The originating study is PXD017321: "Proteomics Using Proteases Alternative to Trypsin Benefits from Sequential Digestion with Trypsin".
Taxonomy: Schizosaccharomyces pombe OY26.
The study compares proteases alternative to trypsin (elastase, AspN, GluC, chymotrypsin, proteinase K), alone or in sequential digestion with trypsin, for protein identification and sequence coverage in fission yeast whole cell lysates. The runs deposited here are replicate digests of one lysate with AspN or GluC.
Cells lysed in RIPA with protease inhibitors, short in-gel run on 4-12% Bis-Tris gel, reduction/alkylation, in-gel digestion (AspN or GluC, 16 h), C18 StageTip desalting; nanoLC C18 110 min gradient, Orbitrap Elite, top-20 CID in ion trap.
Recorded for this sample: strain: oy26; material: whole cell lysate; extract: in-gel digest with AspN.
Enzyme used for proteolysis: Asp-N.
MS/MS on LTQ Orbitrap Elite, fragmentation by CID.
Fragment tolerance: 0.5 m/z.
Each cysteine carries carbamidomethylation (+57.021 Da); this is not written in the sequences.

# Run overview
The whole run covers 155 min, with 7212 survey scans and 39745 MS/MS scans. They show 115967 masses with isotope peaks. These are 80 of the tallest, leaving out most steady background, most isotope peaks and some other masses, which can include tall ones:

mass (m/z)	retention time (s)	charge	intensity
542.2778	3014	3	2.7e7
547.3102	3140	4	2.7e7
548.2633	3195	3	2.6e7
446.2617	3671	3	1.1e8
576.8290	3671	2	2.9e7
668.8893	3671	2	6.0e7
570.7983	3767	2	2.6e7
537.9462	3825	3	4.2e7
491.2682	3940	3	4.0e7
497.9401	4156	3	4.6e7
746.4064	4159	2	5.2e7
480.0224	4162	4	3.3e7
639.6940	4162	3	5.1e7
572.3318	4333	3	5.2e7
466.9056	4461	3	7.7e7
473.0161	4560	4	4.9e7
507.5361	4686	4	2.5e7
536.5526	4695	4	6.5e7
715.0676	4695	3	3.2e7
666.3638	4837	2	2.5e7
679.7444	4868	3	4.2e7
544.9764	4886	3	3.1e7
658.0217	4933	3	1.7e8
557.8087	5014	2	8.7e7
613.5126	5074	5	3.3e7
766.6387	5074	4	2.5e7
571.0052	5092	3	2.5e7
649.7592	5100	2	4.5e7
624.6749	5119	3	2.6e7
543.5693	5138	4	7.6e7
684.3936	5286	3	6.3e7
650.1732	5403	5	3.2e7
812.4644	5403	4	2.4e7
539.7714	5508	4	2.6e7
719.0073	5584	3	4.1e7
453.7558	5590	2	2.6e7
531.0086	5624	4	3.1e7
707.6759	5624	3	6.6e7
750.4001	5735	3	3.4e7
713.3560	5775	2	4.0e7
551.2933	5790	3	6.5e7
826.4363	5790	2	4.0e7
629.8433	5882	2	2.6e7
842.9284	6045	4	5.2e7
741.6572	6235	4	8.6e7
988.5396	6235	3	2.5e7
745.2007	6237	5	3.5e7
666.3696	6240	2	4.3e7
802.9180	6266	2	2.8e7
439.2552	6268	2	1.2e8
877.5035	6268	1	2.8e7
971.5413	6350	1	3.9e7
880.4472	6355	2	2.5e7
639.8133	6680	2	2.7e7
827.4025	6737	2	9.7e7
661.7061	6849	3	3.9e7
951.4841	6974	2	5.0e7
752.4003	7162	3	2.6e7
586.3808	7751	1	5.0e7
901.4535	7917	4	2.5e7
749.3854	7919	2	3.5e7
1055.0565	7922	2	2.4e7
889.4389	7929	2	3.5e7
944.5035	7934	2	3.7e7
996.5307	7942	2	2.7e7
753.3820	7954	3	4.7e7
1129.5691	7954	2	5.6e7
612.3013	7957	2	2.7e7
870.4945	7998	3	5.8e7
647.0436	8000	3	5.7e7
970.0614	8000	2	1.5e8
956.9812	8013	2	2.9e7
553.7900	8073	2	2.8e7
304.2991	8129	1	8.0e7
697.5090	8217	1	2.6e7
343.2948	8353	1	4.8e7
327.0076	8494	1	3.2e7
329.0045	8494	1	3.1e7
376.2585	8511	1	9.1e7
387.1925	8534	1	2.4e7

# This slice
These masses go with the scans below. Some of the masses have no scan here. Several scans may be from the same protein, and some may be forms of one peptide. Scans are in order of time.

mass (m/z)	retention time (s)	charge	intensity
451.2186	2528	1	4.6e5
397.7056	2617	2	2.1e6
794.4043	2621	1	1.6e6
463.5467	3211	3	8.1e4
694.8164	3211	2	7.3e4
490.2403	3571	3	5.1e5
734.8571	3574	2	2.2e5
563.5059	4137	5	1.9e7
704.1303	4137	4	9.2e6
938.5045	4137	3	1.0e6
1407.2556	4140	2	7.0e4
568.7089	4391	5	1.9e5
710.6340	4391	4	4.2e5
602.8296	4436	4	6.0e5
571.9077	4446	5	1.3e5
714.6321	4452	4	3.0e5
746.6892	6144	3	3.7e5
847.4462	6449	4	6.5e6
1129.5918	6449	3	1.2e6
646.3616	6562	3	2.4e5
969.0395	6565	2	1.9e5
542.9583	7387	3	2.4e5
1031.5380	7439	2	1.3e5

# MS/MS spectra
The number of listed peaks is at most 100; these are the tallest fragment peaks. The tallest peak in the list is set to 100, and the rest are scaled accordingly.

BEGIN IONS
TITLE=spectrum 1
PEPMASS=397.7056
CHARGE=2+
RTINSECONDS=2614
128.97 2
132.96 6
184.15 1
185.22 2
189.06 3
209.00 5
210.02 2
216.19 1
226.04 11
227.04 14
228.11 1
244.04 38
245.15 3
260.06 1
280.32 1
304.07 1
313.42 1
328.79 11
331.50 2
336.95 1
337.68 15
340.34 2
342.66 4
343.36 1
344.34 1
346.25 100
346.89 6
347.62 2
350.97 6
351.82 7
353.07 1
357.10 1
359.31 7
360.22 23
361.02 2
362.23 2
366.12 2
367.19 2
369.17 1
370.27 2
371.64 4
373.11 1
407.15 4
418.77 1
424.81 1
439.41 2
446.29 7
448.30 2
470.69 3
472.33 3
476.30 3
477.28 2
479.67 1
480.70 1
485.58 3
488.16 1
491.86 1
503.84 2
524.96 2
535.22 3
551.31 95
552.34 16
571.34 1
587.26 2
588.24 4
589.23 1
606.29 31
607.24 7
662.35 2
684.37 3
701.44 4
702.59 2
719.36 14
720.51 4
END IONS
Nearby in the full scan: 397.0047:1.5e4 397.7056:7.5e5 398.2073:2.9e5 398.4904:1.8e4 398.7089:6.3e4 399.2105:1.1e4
Best match: DQYKAIG - 99%
From: NAD-dependent malic enzyme (mae2, P40375)
Fragment ions:
- y2, 189.06
- b2-H2O, 226.04
- b2-NH3, 227.04
- b2, 244.04
- b6²⁺, 360.22
- b3, 407.15
- b4, 535.22
- y5, 551.31
- y5 13C, 552.34
- b5-H2O, 588.24
- b5, 606.29
- b5 13C, 607.24
- b6-H2O, 701.44
- b6-H2O 13C, 702.59
- b6, 719.36
- b6 13C, 720.51

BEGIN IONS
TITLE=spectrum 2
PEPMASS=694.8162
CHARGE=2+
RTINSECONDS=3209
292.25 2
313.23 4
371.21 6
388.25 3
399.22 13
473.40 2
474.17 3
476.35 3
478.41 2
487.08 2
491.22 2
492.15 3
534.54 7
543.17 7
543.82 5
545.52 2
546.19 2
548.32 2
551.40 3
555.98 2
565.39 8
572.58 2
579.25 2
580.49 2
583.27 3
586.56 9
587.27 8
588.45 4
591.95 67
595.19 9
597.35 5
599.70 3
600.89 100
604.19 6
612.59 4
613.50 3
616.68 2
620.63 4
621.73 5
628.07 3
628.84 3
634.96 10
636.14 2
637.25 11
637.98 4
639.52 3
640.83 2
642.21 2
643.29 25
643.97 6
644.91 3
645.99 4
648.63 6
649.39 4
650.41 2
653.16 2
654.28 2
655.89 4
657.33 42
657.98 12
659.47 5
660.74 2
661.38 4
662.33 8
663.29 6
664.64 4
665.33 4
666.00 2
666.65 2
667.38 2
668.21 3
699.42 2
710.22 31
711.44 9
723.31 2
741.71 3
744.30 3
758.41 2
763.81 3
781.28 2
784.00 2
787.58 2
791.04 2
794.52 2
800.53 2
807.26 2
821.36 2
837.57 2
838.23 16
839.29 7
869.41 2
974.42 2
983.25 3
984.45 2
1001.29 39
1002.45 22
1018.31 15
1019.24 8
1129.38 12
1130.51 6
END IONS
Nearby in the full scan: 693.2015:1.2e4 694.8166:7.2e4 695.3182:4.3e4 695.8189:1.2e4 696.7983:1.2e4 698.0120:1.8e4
Compared with scan 1, this peptide measures about 594.22 Da heavier. Shifted by that mass, divided by the ion's charge: that scan's b2 to 838.23 (b6 here), b3 to 1001.29 (b7 here), b4 to 1129.38 (b8 here), b6²⁺ to 657.33 (b10²⁺ here).
Best match: DRCYDQYKAIG - 99%
From: NAD-dependent malic enzyme (mae2, P40375)
Fragment ions:
- y4, 388.25
- b8²⁺, 565.39
- b4, 595.19
- b9²⁺, 600.89
- y10²⁺, 637.25
- b10²⁺, 657.33
- y6-NH3, 662.33
- b5, 710.22
- b6, 838.23
- b6 13C, 839.29
- b7-H2O, 983.25
- b7, 1001.29
- b7 13C, 1002.45
- b8, 1129.38
- b8 13C, 1130.51

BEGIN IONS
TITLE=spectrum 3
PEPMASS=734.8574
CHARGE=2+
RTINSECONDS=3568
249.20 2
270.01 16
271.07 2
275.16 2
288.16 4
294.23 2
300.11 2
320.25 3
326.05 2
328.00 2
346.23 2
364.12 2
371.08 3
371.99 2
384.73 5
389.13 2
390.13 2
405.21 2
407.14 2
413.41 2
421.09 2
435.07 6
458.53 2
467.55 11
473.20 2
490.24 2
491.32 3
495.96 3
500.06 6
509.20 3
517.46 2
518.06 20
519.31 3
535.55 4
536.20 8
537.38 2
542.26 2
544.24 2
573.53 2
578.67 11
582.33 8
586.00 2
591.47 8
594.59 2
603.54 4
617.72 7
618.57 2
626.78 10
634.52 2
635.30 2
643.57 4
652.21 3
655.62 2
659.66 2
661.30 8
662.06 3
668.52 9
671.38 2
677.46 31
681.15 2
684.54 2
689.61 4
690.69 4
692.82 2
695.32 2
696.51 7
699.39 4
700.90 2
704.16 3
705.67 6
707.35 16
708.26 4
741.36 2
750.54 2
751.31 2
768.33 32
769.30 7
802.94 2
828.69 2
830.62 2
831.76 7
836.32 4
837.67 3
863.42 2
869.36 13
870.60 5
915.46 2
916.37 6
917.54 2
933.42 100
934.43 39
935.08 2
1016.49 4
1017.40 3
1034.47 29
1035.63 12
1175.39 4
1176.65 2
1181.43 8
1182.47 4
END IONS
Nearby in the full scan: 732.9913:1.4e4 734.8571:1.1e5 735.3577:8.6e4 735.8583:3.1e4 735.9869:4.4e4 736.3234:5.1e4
Best match: DTAFTPEERQKF - 99%
From: NAD-dependent malic enzyme (mae2, P40375)
Fragment ions:
- b3-H2O, 270.01
- b3, 288.16
- y3-NH3, 405.21
- b4, 435.07
- y7²⁺, 467.55
- y8²⁺ or b5-H2O, 518.06
- b5, 536.20
- b5 13C, 537.38
- y9-H2O²⁺, 582.33
- y9²⁺, 591.47
- y10²⁺, 626.78
- y11-H2O²⁺, 668.52
- y11²⁺, 677.46
- y5, 707.35
- y5 13C, 708.26
- y6, 836.32
- y7-H2O, 915.46
- y7-NH3, 916.37
- y7-NH3 13C, 917.54
- y7, 933.42
- y7 13C, 934.43
- y8-H2O, 1016.49
- y8, 1034.47
- y8 13C, 1035.63

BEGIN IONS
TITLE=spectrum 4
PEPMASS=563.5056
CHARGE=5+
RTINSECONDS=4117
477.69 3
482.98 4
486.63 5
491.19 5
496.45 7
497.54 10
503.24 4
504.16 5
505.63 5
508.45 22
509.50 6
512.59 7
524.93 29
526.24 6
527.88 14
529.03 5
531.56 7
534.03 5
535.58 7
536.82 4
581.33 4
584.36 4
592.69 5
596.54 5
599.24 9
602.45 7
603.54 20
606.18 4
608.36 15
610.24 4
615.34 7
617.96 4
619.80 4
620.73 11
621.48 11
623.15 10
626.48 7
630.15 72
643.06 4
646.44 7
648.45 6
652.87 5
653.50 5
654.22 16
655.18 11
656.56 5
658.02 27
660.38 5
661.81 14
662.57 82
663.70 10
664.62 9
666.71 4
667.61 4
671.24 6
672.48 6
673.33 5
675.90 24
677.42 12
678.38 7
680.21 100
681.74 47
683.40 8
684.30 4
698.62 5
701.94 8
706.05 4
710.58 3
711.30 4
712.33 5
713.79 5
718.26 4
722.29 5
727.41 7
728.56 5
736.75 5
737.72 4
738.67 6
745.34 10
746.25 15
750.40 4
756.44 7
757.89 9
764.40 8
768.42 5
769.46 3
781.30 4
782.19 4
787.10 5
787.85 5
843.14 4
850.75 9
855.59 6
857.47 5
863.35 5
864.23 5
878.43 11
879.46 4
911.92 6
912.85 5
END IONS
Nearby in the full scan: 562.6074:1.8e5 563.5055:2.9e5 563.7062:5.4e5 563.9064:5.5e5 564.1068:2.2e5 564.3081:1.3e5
Best match: PAGTKEQIECPLKGVTLLNSPRYNK - 99%
From: NAD-dependent malic enzyme (mae2, P40375)
Fragment ions:
- y13³⁺, 497.54
- b6, 584.36
- y10²⁺, 603.54
- b12²⁺, 662.57
- y5, 677.42
- y5 13C, 678.38
- y12²⁺, 681.74
- b7, 712.33
- y13²⁺, 745.34
- y6, 764.40
- y15²⁺, 850.75
- y7, 878.43
- y7 13C, 879.46

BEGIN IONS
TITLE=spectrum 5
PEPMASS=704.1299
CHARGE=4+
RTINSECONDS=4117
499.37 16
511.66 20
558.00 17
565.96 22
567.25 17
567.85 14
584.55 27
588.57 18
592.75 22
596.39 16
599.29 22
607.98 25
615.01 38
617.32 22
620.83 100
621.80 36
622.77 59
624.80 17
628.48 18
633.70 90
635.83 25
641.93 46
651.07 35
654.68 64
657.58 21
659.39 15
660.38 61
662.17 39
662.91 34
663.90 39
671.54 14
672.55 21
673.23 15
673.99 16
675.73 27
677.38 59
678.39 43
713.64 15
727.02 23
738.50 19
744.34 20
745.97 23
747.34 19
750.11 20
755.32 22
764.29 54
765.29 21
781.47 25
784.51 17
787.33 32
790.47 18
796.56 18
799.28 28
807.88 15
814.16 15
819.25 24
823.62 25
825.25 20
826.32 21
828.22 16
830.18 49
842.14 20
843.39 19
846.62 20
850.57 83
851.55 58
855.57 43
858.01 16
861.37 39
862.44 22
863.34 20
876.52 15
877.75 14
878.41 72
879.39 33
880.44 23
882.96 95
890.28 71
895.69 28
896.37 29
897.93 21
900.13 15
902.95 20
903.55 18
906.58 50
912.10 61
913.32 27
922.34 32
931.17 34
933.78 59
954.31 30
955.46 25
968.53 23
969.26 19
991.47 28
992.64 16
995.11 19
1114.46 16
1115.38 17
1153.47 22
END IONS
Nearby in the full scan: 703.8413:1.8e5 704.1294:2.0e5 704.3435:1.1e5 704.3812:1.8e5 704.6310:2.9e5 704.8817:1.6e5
Same neutral mass as scan 4, at another charge and at about the same time. Recurring here: that scan's b12²⁺, y5, y6, y7 and y15²⁺.
Best match: PAGTKEQIECPLKGVTLLNSPRYNK - 99%
From: NAD-dependent malic enzyme (mae2, P40375)
Fragment ions:
- y16³⁺, 620.83
- b12²⁺, 662.91
- y17³⁺, 663.90
- y5, 677.38
- b13²⁺, 727.02
- b14²⁺, 755.32
- y6, 764.29
- y6 13C, 765.29
- y20³⁺, 787.33
- y15²⁺, 850.57
- b16²⁺, 855.57
- y7, 878.41
- y7 13C, 879.39
- b17²⁺, 912.10
- b18²⁺, 968.53
- y8, 991.47
- y8 13C, 992.64
- y17²⁺, 995.11
- b10, 1114.46

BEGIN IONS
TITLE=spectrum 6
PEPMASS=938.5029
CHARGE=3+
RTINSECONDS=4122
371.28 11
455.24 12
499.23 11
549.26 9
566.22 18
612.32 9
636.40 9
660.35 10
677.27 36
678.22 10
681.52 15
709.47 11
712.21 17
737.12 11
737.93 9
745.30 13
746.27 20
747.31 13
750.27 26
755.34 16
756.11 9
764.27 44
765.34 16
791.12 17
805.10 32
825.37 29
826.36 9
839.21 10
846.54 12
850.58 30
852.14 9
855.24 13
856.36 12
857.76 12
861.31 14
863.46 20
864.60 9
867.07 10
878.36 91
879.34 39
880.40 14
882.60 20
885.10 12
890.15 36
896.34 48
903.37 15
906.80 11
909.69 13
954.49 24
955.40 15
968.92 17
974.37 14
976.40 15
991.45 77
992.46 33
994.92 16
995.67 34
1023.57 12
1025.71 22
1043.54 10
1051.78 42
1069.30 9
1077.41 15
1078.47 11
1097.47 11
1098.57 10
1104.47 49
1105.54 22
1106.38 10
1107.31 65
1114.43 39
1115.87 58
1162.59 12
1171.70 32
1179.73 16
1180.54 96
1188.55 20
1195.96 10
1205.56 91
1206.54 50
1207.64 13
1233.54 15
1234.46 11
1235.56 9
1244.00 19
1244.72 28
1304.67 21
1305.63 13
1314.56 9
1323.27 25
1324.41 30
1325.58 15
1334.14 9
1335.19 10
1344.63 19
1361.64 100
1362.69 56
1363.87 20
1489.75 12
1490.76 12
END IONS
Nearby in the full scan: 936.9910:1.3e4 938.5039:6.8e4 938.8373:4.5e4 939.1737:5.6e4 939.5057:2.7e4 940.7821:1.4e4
Same neutral mass as scan 5, at another charge and at about the same time. Shared peaks include scan 5's b14²⁺, b18²⁺, y5, y6, y7, y8, y15²⁺ and y17²⁺.
Best match: PAGTKEQIECPLKGVTLLNSPRYNK - 99%
From: NAD-dependent malic enzyme (mae2, P40375)
Fragment ions:
- b5, 455.24
- b6-H2O, 566.22
- y5, 677.27
- y5 13C, 678.22
- y12²⁺, 681.52
- b7, 712.21
- y13²⁺, 745.30
- y6-H2O or b14-H2O²⁺, 746.27
- b14²⁺, 755.34
- y6, 764.27
- y6 13C, 765.34
- b15²⁺, 805.10
- b8, 825.37
- b8 13C, 826.36
- y15²⁺, 850.58
- y7-NH3, 861.31
- y7, 878.36
- y7 13C, 879.34
- b9, 954.49
- b9 13C, 955.40
- b18²⁺, 968.92
- y8-NH3, 974.37
- y8, 991.45
- y8 13C, 992.46
- y17²⁺, 994.92
- b19²⁺, 1025.71
- y18²⁺, 1051.78
- y9, 1104.47
- y9 13C, 1105.54
- b10, 1114.43
- y19²⁺, 1115.87
- y20²⁺, 1180.54
- y10-NH3, 1188.55
- y10, 1205.56
- y10 13C, 1206.54
- y21²⁺, 1244.00
- y11, 1304.67
- y11 13C, 1305.63
- y23²⁺, 1323.27
- b24²⁺, 1334.14
- y12, 1361.64
- y12 13C, 1362.69
- y13, 1489.75
- y13 13C, 1490.76

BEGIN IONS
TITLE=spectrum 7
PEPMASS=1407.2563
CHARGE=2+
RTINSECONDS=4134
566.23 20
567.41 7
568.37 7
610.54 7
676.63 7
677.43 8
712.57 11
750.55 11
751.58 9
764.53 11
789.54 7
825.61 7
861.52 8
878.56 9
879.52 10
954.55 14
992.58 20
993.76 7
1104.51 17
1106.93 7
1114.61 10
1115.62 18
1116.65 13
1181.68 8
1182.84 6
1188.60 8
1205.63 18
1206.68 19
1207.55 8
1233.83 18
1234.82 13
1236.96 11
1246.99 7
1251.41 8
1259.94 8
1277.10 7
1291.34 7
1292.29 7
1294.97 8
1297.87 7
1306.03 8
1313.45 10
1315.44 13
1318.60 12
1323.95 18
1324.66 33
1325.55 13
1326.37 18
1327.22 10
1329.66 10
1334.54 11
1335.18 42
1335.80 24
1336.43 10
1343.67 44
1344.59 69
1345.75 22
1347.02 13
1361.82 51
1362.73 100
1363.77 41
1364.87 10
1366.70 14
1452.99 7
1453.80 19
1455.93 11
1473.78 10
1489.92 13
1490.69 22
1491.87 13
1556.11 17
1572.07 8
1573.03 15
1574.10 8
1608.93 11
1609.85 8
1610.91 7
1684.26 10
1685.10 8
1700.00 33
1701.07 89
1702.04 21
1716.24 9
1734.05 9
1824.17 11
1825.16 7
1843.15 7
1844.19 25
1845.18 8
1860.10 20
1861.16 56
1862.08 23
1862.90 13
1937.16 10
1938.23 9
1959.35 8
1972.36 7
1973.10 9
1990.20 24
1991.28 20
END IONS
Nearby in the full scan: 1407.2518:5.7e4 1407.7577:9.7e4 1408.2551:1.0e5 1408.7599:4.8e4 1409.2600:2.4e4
Same neutral mass as scan 4, at another charge and at about the same time. Recurring here: scan 4's b7, y5, y6 and y7.
Best match: PAGTKEQIECPLKGVTLLNSPRYNK - 99%
From: NAD-dependent malic enzyme (mae2, P40375)
Fragment ions:
- b6-H2O, 566.23
- y5, 677.43
- b7, 712.57
- y6, 764.53
- b8, 825.61
- y7-NH3, 861.52
- y7, 878.56
- b9, 954.55
- y9, 1104.51
- b10, 1114.61
- y19²⁺, 1115.62
- y10-NH3, 1188.60
- y10, 1205.63
- y22²⁺, 1294.97
- b12, 1324.66
- b12 13C, 1325.55
- y12, 1361.82
- b13, 1452.99
- y13, 1489.92
- b15, 1608.93
- b15 13C, 1609.85
- y15, 1700.00
- y16-NH3, 1843.15
- y16, 1860.10

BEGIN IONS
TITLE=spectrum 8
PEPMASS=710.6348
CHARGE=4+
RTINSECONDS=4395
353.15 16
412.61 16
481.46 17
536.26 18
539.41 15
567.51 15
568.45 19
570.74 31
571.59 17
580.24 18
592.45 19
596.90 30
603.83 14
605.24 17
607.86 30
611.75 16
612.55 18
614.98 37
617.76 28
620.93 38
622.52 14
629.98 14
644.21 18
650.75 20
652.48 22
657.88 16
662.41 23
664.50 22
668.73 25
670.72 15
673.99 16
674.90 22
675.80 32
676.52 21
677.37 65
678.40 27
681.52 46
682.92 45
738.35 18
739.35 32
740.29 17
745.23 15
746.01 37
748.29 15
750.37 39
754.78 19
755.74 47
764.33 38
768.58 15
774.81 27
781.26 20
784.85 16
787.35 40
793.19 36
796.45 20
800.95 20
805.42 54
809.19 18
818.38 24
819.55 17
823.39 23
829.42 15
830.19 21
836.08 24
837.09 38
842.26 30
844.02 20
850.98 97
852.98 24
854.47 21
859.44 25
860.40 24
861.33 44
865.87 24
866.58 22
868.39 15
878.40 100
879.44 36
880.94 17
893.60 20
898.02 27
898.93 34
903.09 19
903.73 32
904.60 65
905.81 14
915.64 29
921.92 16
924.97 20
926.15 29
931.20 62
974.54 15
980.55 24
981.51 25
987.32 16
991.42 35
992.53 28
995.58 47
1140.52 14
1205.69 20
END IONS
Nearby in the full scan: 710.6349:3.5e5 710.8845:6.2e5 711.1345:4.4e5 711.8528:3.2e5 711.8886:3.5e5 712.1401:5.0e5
Against scan 7, the neutral mass is about 26.01 Da heavier. Shared peaks include scan 7's y5, y6, y7 and y10. Shifted by that mass: scan 7's b7 to 738.35, b10 to 1140.52.
Best match: [+26.0157]-PAGTKEQIECPLKGVTLLNSPRYNK - 85%
From: NAD-dependent malic enzyme (mae2, P40375)
Fragment ions:
- b4, 353.15
- b10²⁺, 570.74
- y4, 580.24
- y16³⁺, 620.93
- b12²⁺, 675.80
- y5, 677.37
- y5 13C, 678.40
- y12²⁺, 681.52
- b7, 738.35
- y6, 764.33
- b14²⁺, 768.58
- y20³⁺, 787.35
- y15²⁺, 850.98
- b16²⁺, 868.39
- y7, 878.40
- y7 13C, 879.44
- b17²⁺, 924.97
- b18²⁺, 981.51
- y8, 991.42
- y8 13C, 992.53
- b10, 1140.52
- y10, 1205.69

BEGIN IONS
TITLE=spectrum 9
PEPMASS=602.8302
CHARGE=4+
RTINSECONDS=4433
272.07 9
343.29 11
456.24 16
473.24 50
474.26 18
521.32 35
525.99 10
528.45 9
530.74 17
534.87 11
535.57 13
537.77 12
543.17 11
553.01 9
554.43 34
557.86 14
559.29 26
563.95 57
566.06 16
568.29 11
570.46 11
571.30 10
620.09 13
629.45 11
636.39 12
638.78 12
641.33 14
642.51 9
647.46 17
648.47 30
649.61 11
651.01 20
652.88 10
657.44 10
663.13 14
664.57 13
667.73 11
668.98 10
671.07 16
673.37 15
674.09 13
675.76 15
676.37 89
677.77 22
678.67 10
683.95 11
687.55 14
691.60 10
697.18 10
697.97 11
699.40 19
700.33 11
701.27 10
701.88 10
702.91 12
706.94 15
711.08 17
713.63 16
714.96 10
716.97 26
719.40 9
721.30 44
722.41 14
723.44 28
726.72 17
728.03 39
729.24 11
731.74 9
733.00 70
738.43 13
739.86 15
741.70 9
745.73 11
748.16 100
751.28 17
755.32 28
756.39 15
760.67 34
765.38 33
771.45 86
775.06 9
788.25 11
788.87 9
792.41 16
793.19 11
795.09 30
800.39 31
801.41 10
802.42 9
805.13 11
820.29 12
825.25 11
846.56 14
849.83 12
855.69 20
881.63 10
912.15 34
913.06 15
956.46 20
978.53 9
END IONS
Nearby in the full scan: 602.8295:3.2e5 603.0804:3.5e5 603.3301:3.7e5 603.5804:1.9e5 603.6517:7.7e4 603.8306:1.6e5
Relative to scan 6, this peptide measures about 405.20 Da lighter. Recurring here: scan 6's b14²⁺ and b15²⁺. Shifted by that mass: that scan's y5 to 272.07 (y2 here), y7 to 473.24 (y4 here), y9 to 699.40 (y6 here), y10 to 800.39 (y7 here), y12 to 956.46 (y9 here).
Best match: PAGTKEQIECPLKGVTLLNSPR - 99%
From: NAD-dependent malic enzyme (mae2, P40375)
Fragment ions:
- y2, 272.07
- y4, 473.24
- y4 13C, 474.26
- y6, 699.40
- y13²⁺, 728.03
- b14²⁺, 755.32
- y21³⁺, 771.45
- y14²⁺, 792.41
- y7, 800.39
- y7 13C, 801.41
- b15²⁺, 805.13
- b16²⁺, 855.69
- b17²⁺, 912.15
- y9, 956.46

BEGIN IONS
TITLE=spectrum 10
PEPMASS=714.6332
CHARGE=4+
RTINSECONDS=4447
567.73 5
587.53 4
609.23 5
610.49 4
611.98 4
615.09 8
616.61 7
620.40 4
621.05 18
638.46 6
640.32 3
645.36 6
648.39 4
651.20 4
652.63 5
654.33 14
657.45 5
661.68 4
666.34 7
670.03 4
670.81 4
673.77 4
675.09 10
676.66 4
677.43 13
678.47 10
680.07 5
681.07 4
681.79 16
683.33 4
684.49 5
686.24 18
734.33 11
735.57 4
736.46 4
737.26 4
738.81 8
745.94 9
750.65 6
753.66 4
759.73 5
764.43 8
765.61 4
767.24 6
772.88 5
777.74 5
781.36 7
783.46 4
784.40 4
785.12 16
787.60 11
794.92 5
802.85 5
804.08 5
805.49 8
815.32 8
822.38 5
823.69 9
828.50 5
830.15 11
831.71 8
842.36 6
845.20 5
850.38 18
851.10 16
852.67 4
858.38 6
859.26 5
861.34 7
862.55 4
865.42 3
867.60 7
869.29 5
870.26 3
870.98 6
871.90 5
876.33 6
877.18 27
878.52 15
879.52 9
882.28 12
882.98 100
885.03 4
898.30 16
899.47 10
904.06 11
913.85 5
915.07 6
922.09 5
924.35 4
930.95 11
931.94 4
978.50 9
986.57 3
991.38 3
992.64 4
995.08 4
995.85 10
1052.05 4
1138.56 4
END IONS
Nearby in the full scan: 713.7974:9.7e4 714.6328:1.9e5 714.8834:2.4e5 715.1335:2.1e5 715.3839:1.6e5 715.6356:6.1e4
Against scan 7, the neutral mass is about 42.01 Da heavier. Shared peaks include scan 7's y5, y6 and y7.
Best match: [+42.0106]-PAGTKEQIECPLKGVTLLNSPRYNK - 99%
From: NAD-dependent malic enzyme (mae2, P40375)
Fragment ions:
- y5, 677.43
- y12²⁺, 681.79
- y6, 764.43
- y6 13C, 765.61
- y15²⁺ or b8-NH3, 850.38
- y7, 878.52
- y7 13C, 879.52
- b24³⁺, 904.06
- y16²⁺, 930.95
- b9-H2O, 978.50

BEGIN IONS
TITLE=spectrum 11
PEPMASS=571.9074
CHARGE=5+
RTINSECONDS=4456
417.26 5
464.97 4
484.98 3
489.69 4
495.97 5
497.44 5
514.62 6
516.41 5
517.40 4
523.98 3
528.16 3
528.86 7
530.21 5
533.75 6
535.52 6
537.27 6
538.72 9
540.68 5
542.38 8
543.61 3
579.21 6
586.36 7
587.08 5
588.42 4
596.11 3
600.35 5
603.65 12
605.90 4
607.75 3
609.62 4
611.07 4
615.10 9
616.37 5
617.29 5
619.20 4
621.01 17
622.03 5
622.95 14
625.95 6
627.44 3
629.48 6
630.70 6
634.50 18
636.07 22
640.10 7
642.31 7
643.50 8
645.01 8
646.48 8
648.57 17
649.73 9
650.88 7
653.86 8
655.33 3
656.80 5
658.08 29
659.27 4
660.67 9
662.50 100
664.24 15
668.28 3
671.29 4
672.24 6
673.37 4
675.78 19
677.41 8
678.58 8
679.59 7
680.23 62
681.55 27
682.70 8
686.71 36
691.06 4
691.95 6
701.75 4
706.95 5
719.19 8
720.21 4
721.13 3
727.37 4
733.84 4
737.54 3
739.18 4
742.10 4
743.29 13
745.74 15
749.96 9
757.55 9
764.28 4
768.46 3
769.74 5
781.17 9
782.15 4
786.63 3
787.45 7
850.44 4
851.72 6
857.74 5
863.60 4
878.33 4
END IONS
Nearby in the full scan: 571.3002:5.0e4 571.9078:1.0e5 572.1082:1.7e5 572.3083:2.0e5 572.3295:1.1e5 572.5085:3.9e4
Against scan 4, the neutral mass is about 42.01 Da heavier. The peaks in common include that scan's y5, y12²⁺ and y13²⁺.
Best match: [+42.0106]-PAGTKEQIECPLKGVTLLNSPRYNK - 99%
From: NAD-dependent malic enzyme (mae2, P40375)
Fragment ions:
- y16³⁺, 621.01
- y5, 677.41
- y12²⁺, 681.55
- y13²⁺, 745.74

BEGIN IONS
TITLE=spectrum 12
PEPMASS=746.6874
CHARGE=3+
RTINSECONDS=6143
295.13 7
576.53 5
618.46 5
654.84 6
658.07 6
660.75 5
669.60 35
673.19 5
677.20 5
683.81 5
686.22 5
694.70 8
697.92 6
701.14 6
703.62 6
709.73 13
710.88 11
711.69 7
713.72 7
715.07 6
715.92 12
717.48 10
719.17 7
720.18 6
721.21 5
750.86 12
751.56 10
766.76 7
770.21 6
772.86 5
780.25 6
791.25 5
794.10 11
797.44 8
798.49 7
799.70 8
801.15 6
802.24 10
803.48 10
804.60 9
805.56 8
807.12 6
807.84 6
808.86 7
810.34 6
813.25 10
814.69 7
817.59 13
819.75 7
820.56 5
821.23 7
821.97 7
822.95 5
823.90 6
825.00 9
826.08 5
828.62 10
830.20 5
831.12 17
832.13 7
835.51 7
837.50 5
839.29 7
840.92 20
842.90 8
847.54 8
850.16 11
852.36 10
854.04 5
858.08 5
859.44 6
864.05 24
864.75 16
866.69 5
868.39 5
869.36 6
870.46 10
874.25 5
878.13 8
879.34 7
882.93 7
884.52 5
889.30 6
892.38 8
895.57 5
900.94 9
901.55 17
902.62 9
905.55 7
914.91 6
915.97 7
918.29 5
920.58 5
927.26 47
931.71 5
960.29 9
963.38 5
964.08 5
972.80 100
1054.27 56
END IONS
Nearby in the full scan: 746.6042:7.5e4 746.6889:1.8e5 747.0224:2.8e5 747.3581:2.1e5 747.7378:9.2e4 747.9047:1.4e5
Best match: DAIKQFSDIYRYPEGCYL - 99%
From: NAD-dependent malic enzyme (mae2, P40375)
Fragment ions:
- y2, 295.13
- b11²⁺, 669.60
- b12²⁺, 750.86
- b13²⁺, 799.70
- b14²⁺, 864.05
- b15²⁺, 892.38
- y7, 901.55
- y7 13C, 902.62
- b8, 905.55
- b16²⁺, 972.80
- b17²⁺, 1054.27

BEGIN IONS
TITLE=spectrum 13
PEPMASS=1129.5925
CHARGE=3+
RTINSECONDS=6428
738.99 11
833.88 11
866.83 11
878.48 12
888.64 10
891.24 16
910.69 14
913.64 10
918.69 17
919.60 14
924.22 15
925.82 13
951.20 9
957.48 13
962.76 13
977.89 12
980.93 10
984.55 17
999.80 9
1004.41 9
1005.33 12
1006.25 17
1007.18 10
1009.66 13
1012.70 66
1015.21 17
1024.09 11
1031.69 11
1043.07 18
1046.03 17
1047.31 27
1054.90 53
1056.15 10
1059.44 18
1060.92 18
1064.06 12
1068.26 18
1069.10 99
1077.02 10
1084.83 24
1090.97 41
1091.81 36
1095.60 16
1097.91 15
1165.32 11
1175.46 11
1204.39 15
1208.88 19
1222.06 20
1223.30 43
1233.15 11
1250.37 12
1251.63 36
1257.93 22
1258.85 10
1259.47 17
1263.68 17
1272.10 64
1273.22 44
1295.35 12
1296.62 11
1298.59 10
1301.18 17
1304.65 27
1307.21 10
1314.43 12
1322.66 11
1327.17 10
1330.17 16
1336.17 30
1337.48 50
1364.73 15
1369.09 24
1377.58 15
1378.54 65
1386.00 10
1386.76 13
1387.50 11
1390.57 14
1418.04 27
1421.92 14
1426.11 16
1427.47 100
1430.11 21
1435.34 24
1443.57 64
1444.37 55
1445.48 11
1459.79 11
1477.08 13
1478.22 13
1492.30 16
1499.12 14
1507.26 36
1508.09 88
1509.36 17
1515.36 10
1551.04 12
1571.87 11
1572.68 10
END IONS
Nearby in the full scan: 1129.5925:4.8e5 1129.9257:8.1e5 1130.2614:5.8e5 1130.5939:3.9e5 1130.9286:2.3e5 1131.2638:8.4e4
Best match: DTAFTPEERQKFEISSRLPPIVETLQQQV - 99%
From: NAD-dependent malic enzyme (mae2, P40375)
Fragment ions:
- b8 or b23³⁺, 891.24
- b10, 1175.46
- y11, 1251.63
- b22²⁺, 1272.10
- b23²⁺, 1336.17
- y12, 1364.73
- b24²⁺, 1386.76
- b25²⁺, 1443.57
- y25²⁺, 1477.08
- b26²⁺, 1507.26

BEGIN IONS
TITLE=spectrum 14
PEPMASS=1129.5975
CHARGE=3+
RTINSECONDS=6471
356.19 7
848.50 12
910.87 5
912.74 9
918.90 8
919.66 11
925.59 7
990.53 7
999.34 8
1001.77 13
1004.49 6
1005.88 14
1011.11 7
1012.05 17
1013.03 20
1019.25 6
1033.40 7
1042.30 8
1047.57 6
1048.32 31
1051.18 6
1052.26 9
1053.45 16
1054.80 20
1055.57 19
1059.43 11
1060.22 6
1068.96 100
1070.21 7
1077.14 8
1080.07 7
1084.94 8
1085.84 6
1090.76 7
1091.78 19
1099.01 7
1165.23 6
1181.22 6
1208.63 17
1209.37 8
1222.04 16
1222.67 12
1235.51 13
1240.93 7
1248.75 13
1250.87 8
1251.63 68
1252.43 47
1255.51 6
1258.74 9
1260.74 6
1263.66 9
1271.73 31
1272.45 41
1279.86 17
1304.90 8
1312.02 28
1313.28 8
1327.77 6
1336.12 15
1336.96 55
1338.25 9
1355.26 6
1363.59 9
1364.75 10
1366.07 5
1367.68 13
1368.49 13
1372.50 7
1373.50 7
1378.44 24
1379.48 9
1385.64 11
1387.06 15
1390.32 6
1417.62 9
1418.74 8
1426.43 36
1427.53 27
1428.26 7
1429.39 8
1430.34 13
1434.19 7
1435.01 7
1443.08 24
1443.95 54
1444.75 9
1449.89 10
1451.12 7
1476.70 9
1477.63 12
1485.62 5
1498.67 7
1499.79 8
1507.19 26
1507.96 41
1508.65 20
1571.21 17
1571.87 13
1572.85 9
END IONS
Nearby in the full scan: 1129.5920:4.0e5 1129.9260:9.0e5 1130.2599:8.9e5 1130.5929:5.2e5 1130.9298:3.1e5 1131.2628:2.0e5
Same precursor as scan 13. The peaks in common include scan 13's b22²⁺, b23²⁺, b24²⁺, b26²⁺, y11, y12 and y25²⁺.
Best match: DTAFTPEERQKFEISSRLPPIVETLQQQV - 90%
From: NAD-dependent malic enzyme (mae2, P40375)
Fragment ions:
- y3-H2O, 356.19
- b17²⁺, 1012.05
- b9, 1047.57
- b27³⁺, 1048.32
- b18²⁺, 1068.96
- b21²⁺, 1222.04
- y21²⁺, 1248.75
- y11, 1251.63
- y11 13C, 1252.43
- b22²⁺, 1271.73
- y22²⁺, 1313.28
- b23²⁺, 1336.12
- y12, 1364.75
- b24²⁺, 1387.06
- y24²⁺, 1426.43
- y25²⁺, 1476.70
- b26²⁺, 1507.19
- b27²⁺, 1571.21

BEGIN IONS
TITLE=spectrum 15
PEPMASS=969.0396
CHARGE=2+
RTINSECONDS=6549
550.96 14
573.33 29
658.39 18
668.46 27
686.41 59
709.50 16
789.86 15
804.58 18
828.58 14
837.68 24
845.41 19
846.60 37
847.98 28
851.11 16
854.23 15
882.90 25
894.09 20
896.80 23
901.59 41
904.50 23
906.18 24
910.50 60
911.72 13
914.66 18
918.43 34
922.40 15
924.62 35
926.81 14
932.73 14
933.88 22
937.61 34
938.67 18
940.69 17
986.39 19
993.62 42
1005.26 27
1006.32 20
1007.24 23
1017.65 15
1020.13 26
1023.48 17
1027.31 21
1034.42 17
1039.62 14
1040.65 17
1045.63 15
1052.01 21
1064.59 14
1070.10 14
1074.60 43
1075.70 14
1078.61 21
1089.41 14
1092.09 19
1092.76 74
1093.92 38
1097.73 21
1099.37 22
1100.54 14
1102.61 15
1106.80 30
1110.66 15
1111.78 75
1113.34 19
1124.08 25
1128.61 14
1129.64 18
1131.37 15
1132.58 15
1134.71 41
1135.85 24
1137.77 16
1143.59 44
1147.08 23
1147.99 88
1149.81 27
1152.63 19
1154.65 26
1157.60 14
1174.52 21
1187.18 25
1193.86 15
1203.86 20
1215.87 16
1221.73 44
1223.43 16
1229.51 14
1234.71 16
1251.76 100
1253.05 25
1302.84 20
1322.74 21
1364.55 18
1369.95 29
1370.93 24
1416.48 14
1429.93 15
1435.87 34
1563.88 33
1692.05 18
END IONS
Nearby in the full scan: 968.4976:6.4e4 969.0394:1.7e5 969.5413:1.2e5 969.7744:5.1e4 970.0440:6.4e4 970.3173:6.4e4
Best match: EISSRLPPIVETLQQQV - 99%
From: NAD-dependent malic enzyme (mae2, P40375)
Fragment ions:
- b5, 573.33
- a6, 658.39
- b6-H2O, 668.46
- b6, 686.41
- y14²⁺, 804.58
- y7, 845.41
- b15²⁺, 846.60
- y15²⁺, 847.98
- b16²⁺, 910.50
- b9, 993.62
- y9-H2O, 1039.62
- b10, 1092.76
- b10 13C, 1093.92
- y10, 1154.65
- b11, 1221.73
- y11-NH3, 1234.71
- y11, 1251.76
- b12, 1322.74
- b13, 1435.87
- b14, 1563.88
- b15, 1692.05

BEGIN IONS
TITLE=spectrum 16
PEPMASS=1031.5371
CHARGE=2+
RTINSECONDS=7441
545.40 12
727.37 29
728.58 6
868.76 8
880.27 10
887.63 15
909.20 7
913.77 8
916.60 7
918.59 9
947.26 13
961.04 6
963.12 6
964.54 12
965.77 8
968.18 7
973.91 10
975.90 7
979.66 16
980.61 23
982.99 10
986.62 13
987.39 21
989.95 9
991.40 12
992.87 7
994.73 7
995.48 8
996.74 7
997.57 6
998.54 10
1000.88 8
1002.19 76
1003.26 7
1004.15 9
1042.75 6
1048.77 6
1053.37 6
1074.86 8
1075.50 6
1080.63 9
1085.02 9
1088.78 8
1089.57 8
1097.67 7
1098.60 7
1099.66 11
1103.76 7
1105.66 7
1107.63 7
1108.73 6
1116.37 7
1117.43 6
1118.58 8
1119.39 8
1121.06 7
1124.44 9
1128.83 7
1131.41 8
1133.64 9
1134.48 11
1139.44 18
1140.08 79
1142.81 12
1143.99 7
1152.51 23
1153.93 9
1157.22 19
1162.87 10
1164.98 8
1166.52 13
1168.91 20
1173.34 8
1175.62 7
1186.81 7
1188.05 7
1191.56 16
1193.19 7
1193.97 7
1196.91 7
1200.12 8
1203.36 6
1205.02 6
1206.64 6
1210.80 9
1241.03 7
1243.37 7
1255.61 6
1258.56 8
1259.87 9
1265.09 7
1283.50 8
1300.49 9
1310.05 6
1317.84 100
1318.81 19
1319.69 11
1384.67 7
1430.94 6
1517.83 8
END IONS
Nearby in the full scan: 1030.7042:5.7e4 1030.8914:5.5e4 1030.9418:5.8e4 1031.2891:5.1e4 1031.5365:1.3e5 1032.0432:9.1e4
Best match: DVMQASIPSFVENVRVASL - 99%
From: Meiotically up-regulated gene 190 protein (mug190, Q9USG8)
Fragment ions:
- y5 or b5, 545.40
- b7-H2O, 727.37
- y8, 887.63
- y9, 986.62
- y10, 1133.64
- b11, 1175.62
- y12, 1317.84
- y12 13C, 1318.81
- y13, 1430.94
- b14, 1517.83

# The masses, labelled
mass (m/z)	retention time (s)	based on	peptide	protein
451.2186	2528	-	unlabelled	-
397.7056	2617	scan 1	DQYKAIG	mae2
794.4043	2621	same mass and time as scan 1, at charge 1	DQYKAIG	mae2
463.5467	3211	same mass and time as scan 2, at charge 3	DRCYDQYKAIG	mae2
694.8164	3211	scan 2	DRCYDQYKAIG	mae2
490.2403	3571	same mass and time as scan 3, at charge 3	DTAFTPEERQKF	mae2
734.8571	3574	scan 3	DTAFTPEERQKF	mae2
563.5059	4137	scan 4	PAGTKEQIECPLKGVTLLNSPRYNK	mae2
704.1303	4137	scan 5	PAGTKEQIECPLKGVTLLNSPRYNK	mae2
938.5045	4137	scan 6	PAGTKEQIECPLKGVTLLNSPRYNK	mae2
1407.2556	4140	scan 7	PAGTKEQIECPLKGVTLLNSPRYNK	mae2
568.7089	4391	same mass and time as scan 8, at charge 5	[+26.0157]-PAGTKEQIECPLKGVTLLNSPRYNK	mae2
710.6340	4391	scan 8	[+26.0157]-PAGTKEQIECPLKGVTLLNSPRYNK	mae2
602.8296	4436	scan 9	PAGTKEQIECPLKGVTLLNSPR	mae2
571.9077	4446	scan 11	[+42.0106]-PAGTKEQIECPLKGVTLLNSPRYNK	mae2
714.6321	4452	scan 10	[+42.0106]-PAGTKEQIECPLKGVTLLNSPRYNK	mae2
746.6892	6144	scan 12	DAIKQFSDIYRYPEGCYL	mae2
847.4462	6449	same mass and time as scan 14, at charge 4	DTAFTPEERQKFEISSRLPPIVETLQQQV	mae2
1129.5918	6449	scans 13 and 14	DTAFTPEERQKFEISSRLPPIVETLQQQV	mae2
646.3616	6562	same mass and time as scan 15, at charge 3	EISSRLPPIVETLQQQV	mae2
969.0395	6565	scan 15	EISSRLPPIVETLQQQV	mae2
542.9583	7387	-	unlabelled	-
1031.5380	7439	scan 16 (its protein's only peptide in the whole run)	DVMQASIPSFVENVRVASL	mug190 (rests on one peptide)

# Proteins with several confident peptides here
- Scans 1, 2, 3, 4, 5, 6, 7, 8, 9, 10, 11, 12, 13, 14 and 15: 8 peptides of NAD-dependent malic enzyme (mae2, P40375). These scans cover residues 2-66 and 109-126 of its 565 residues.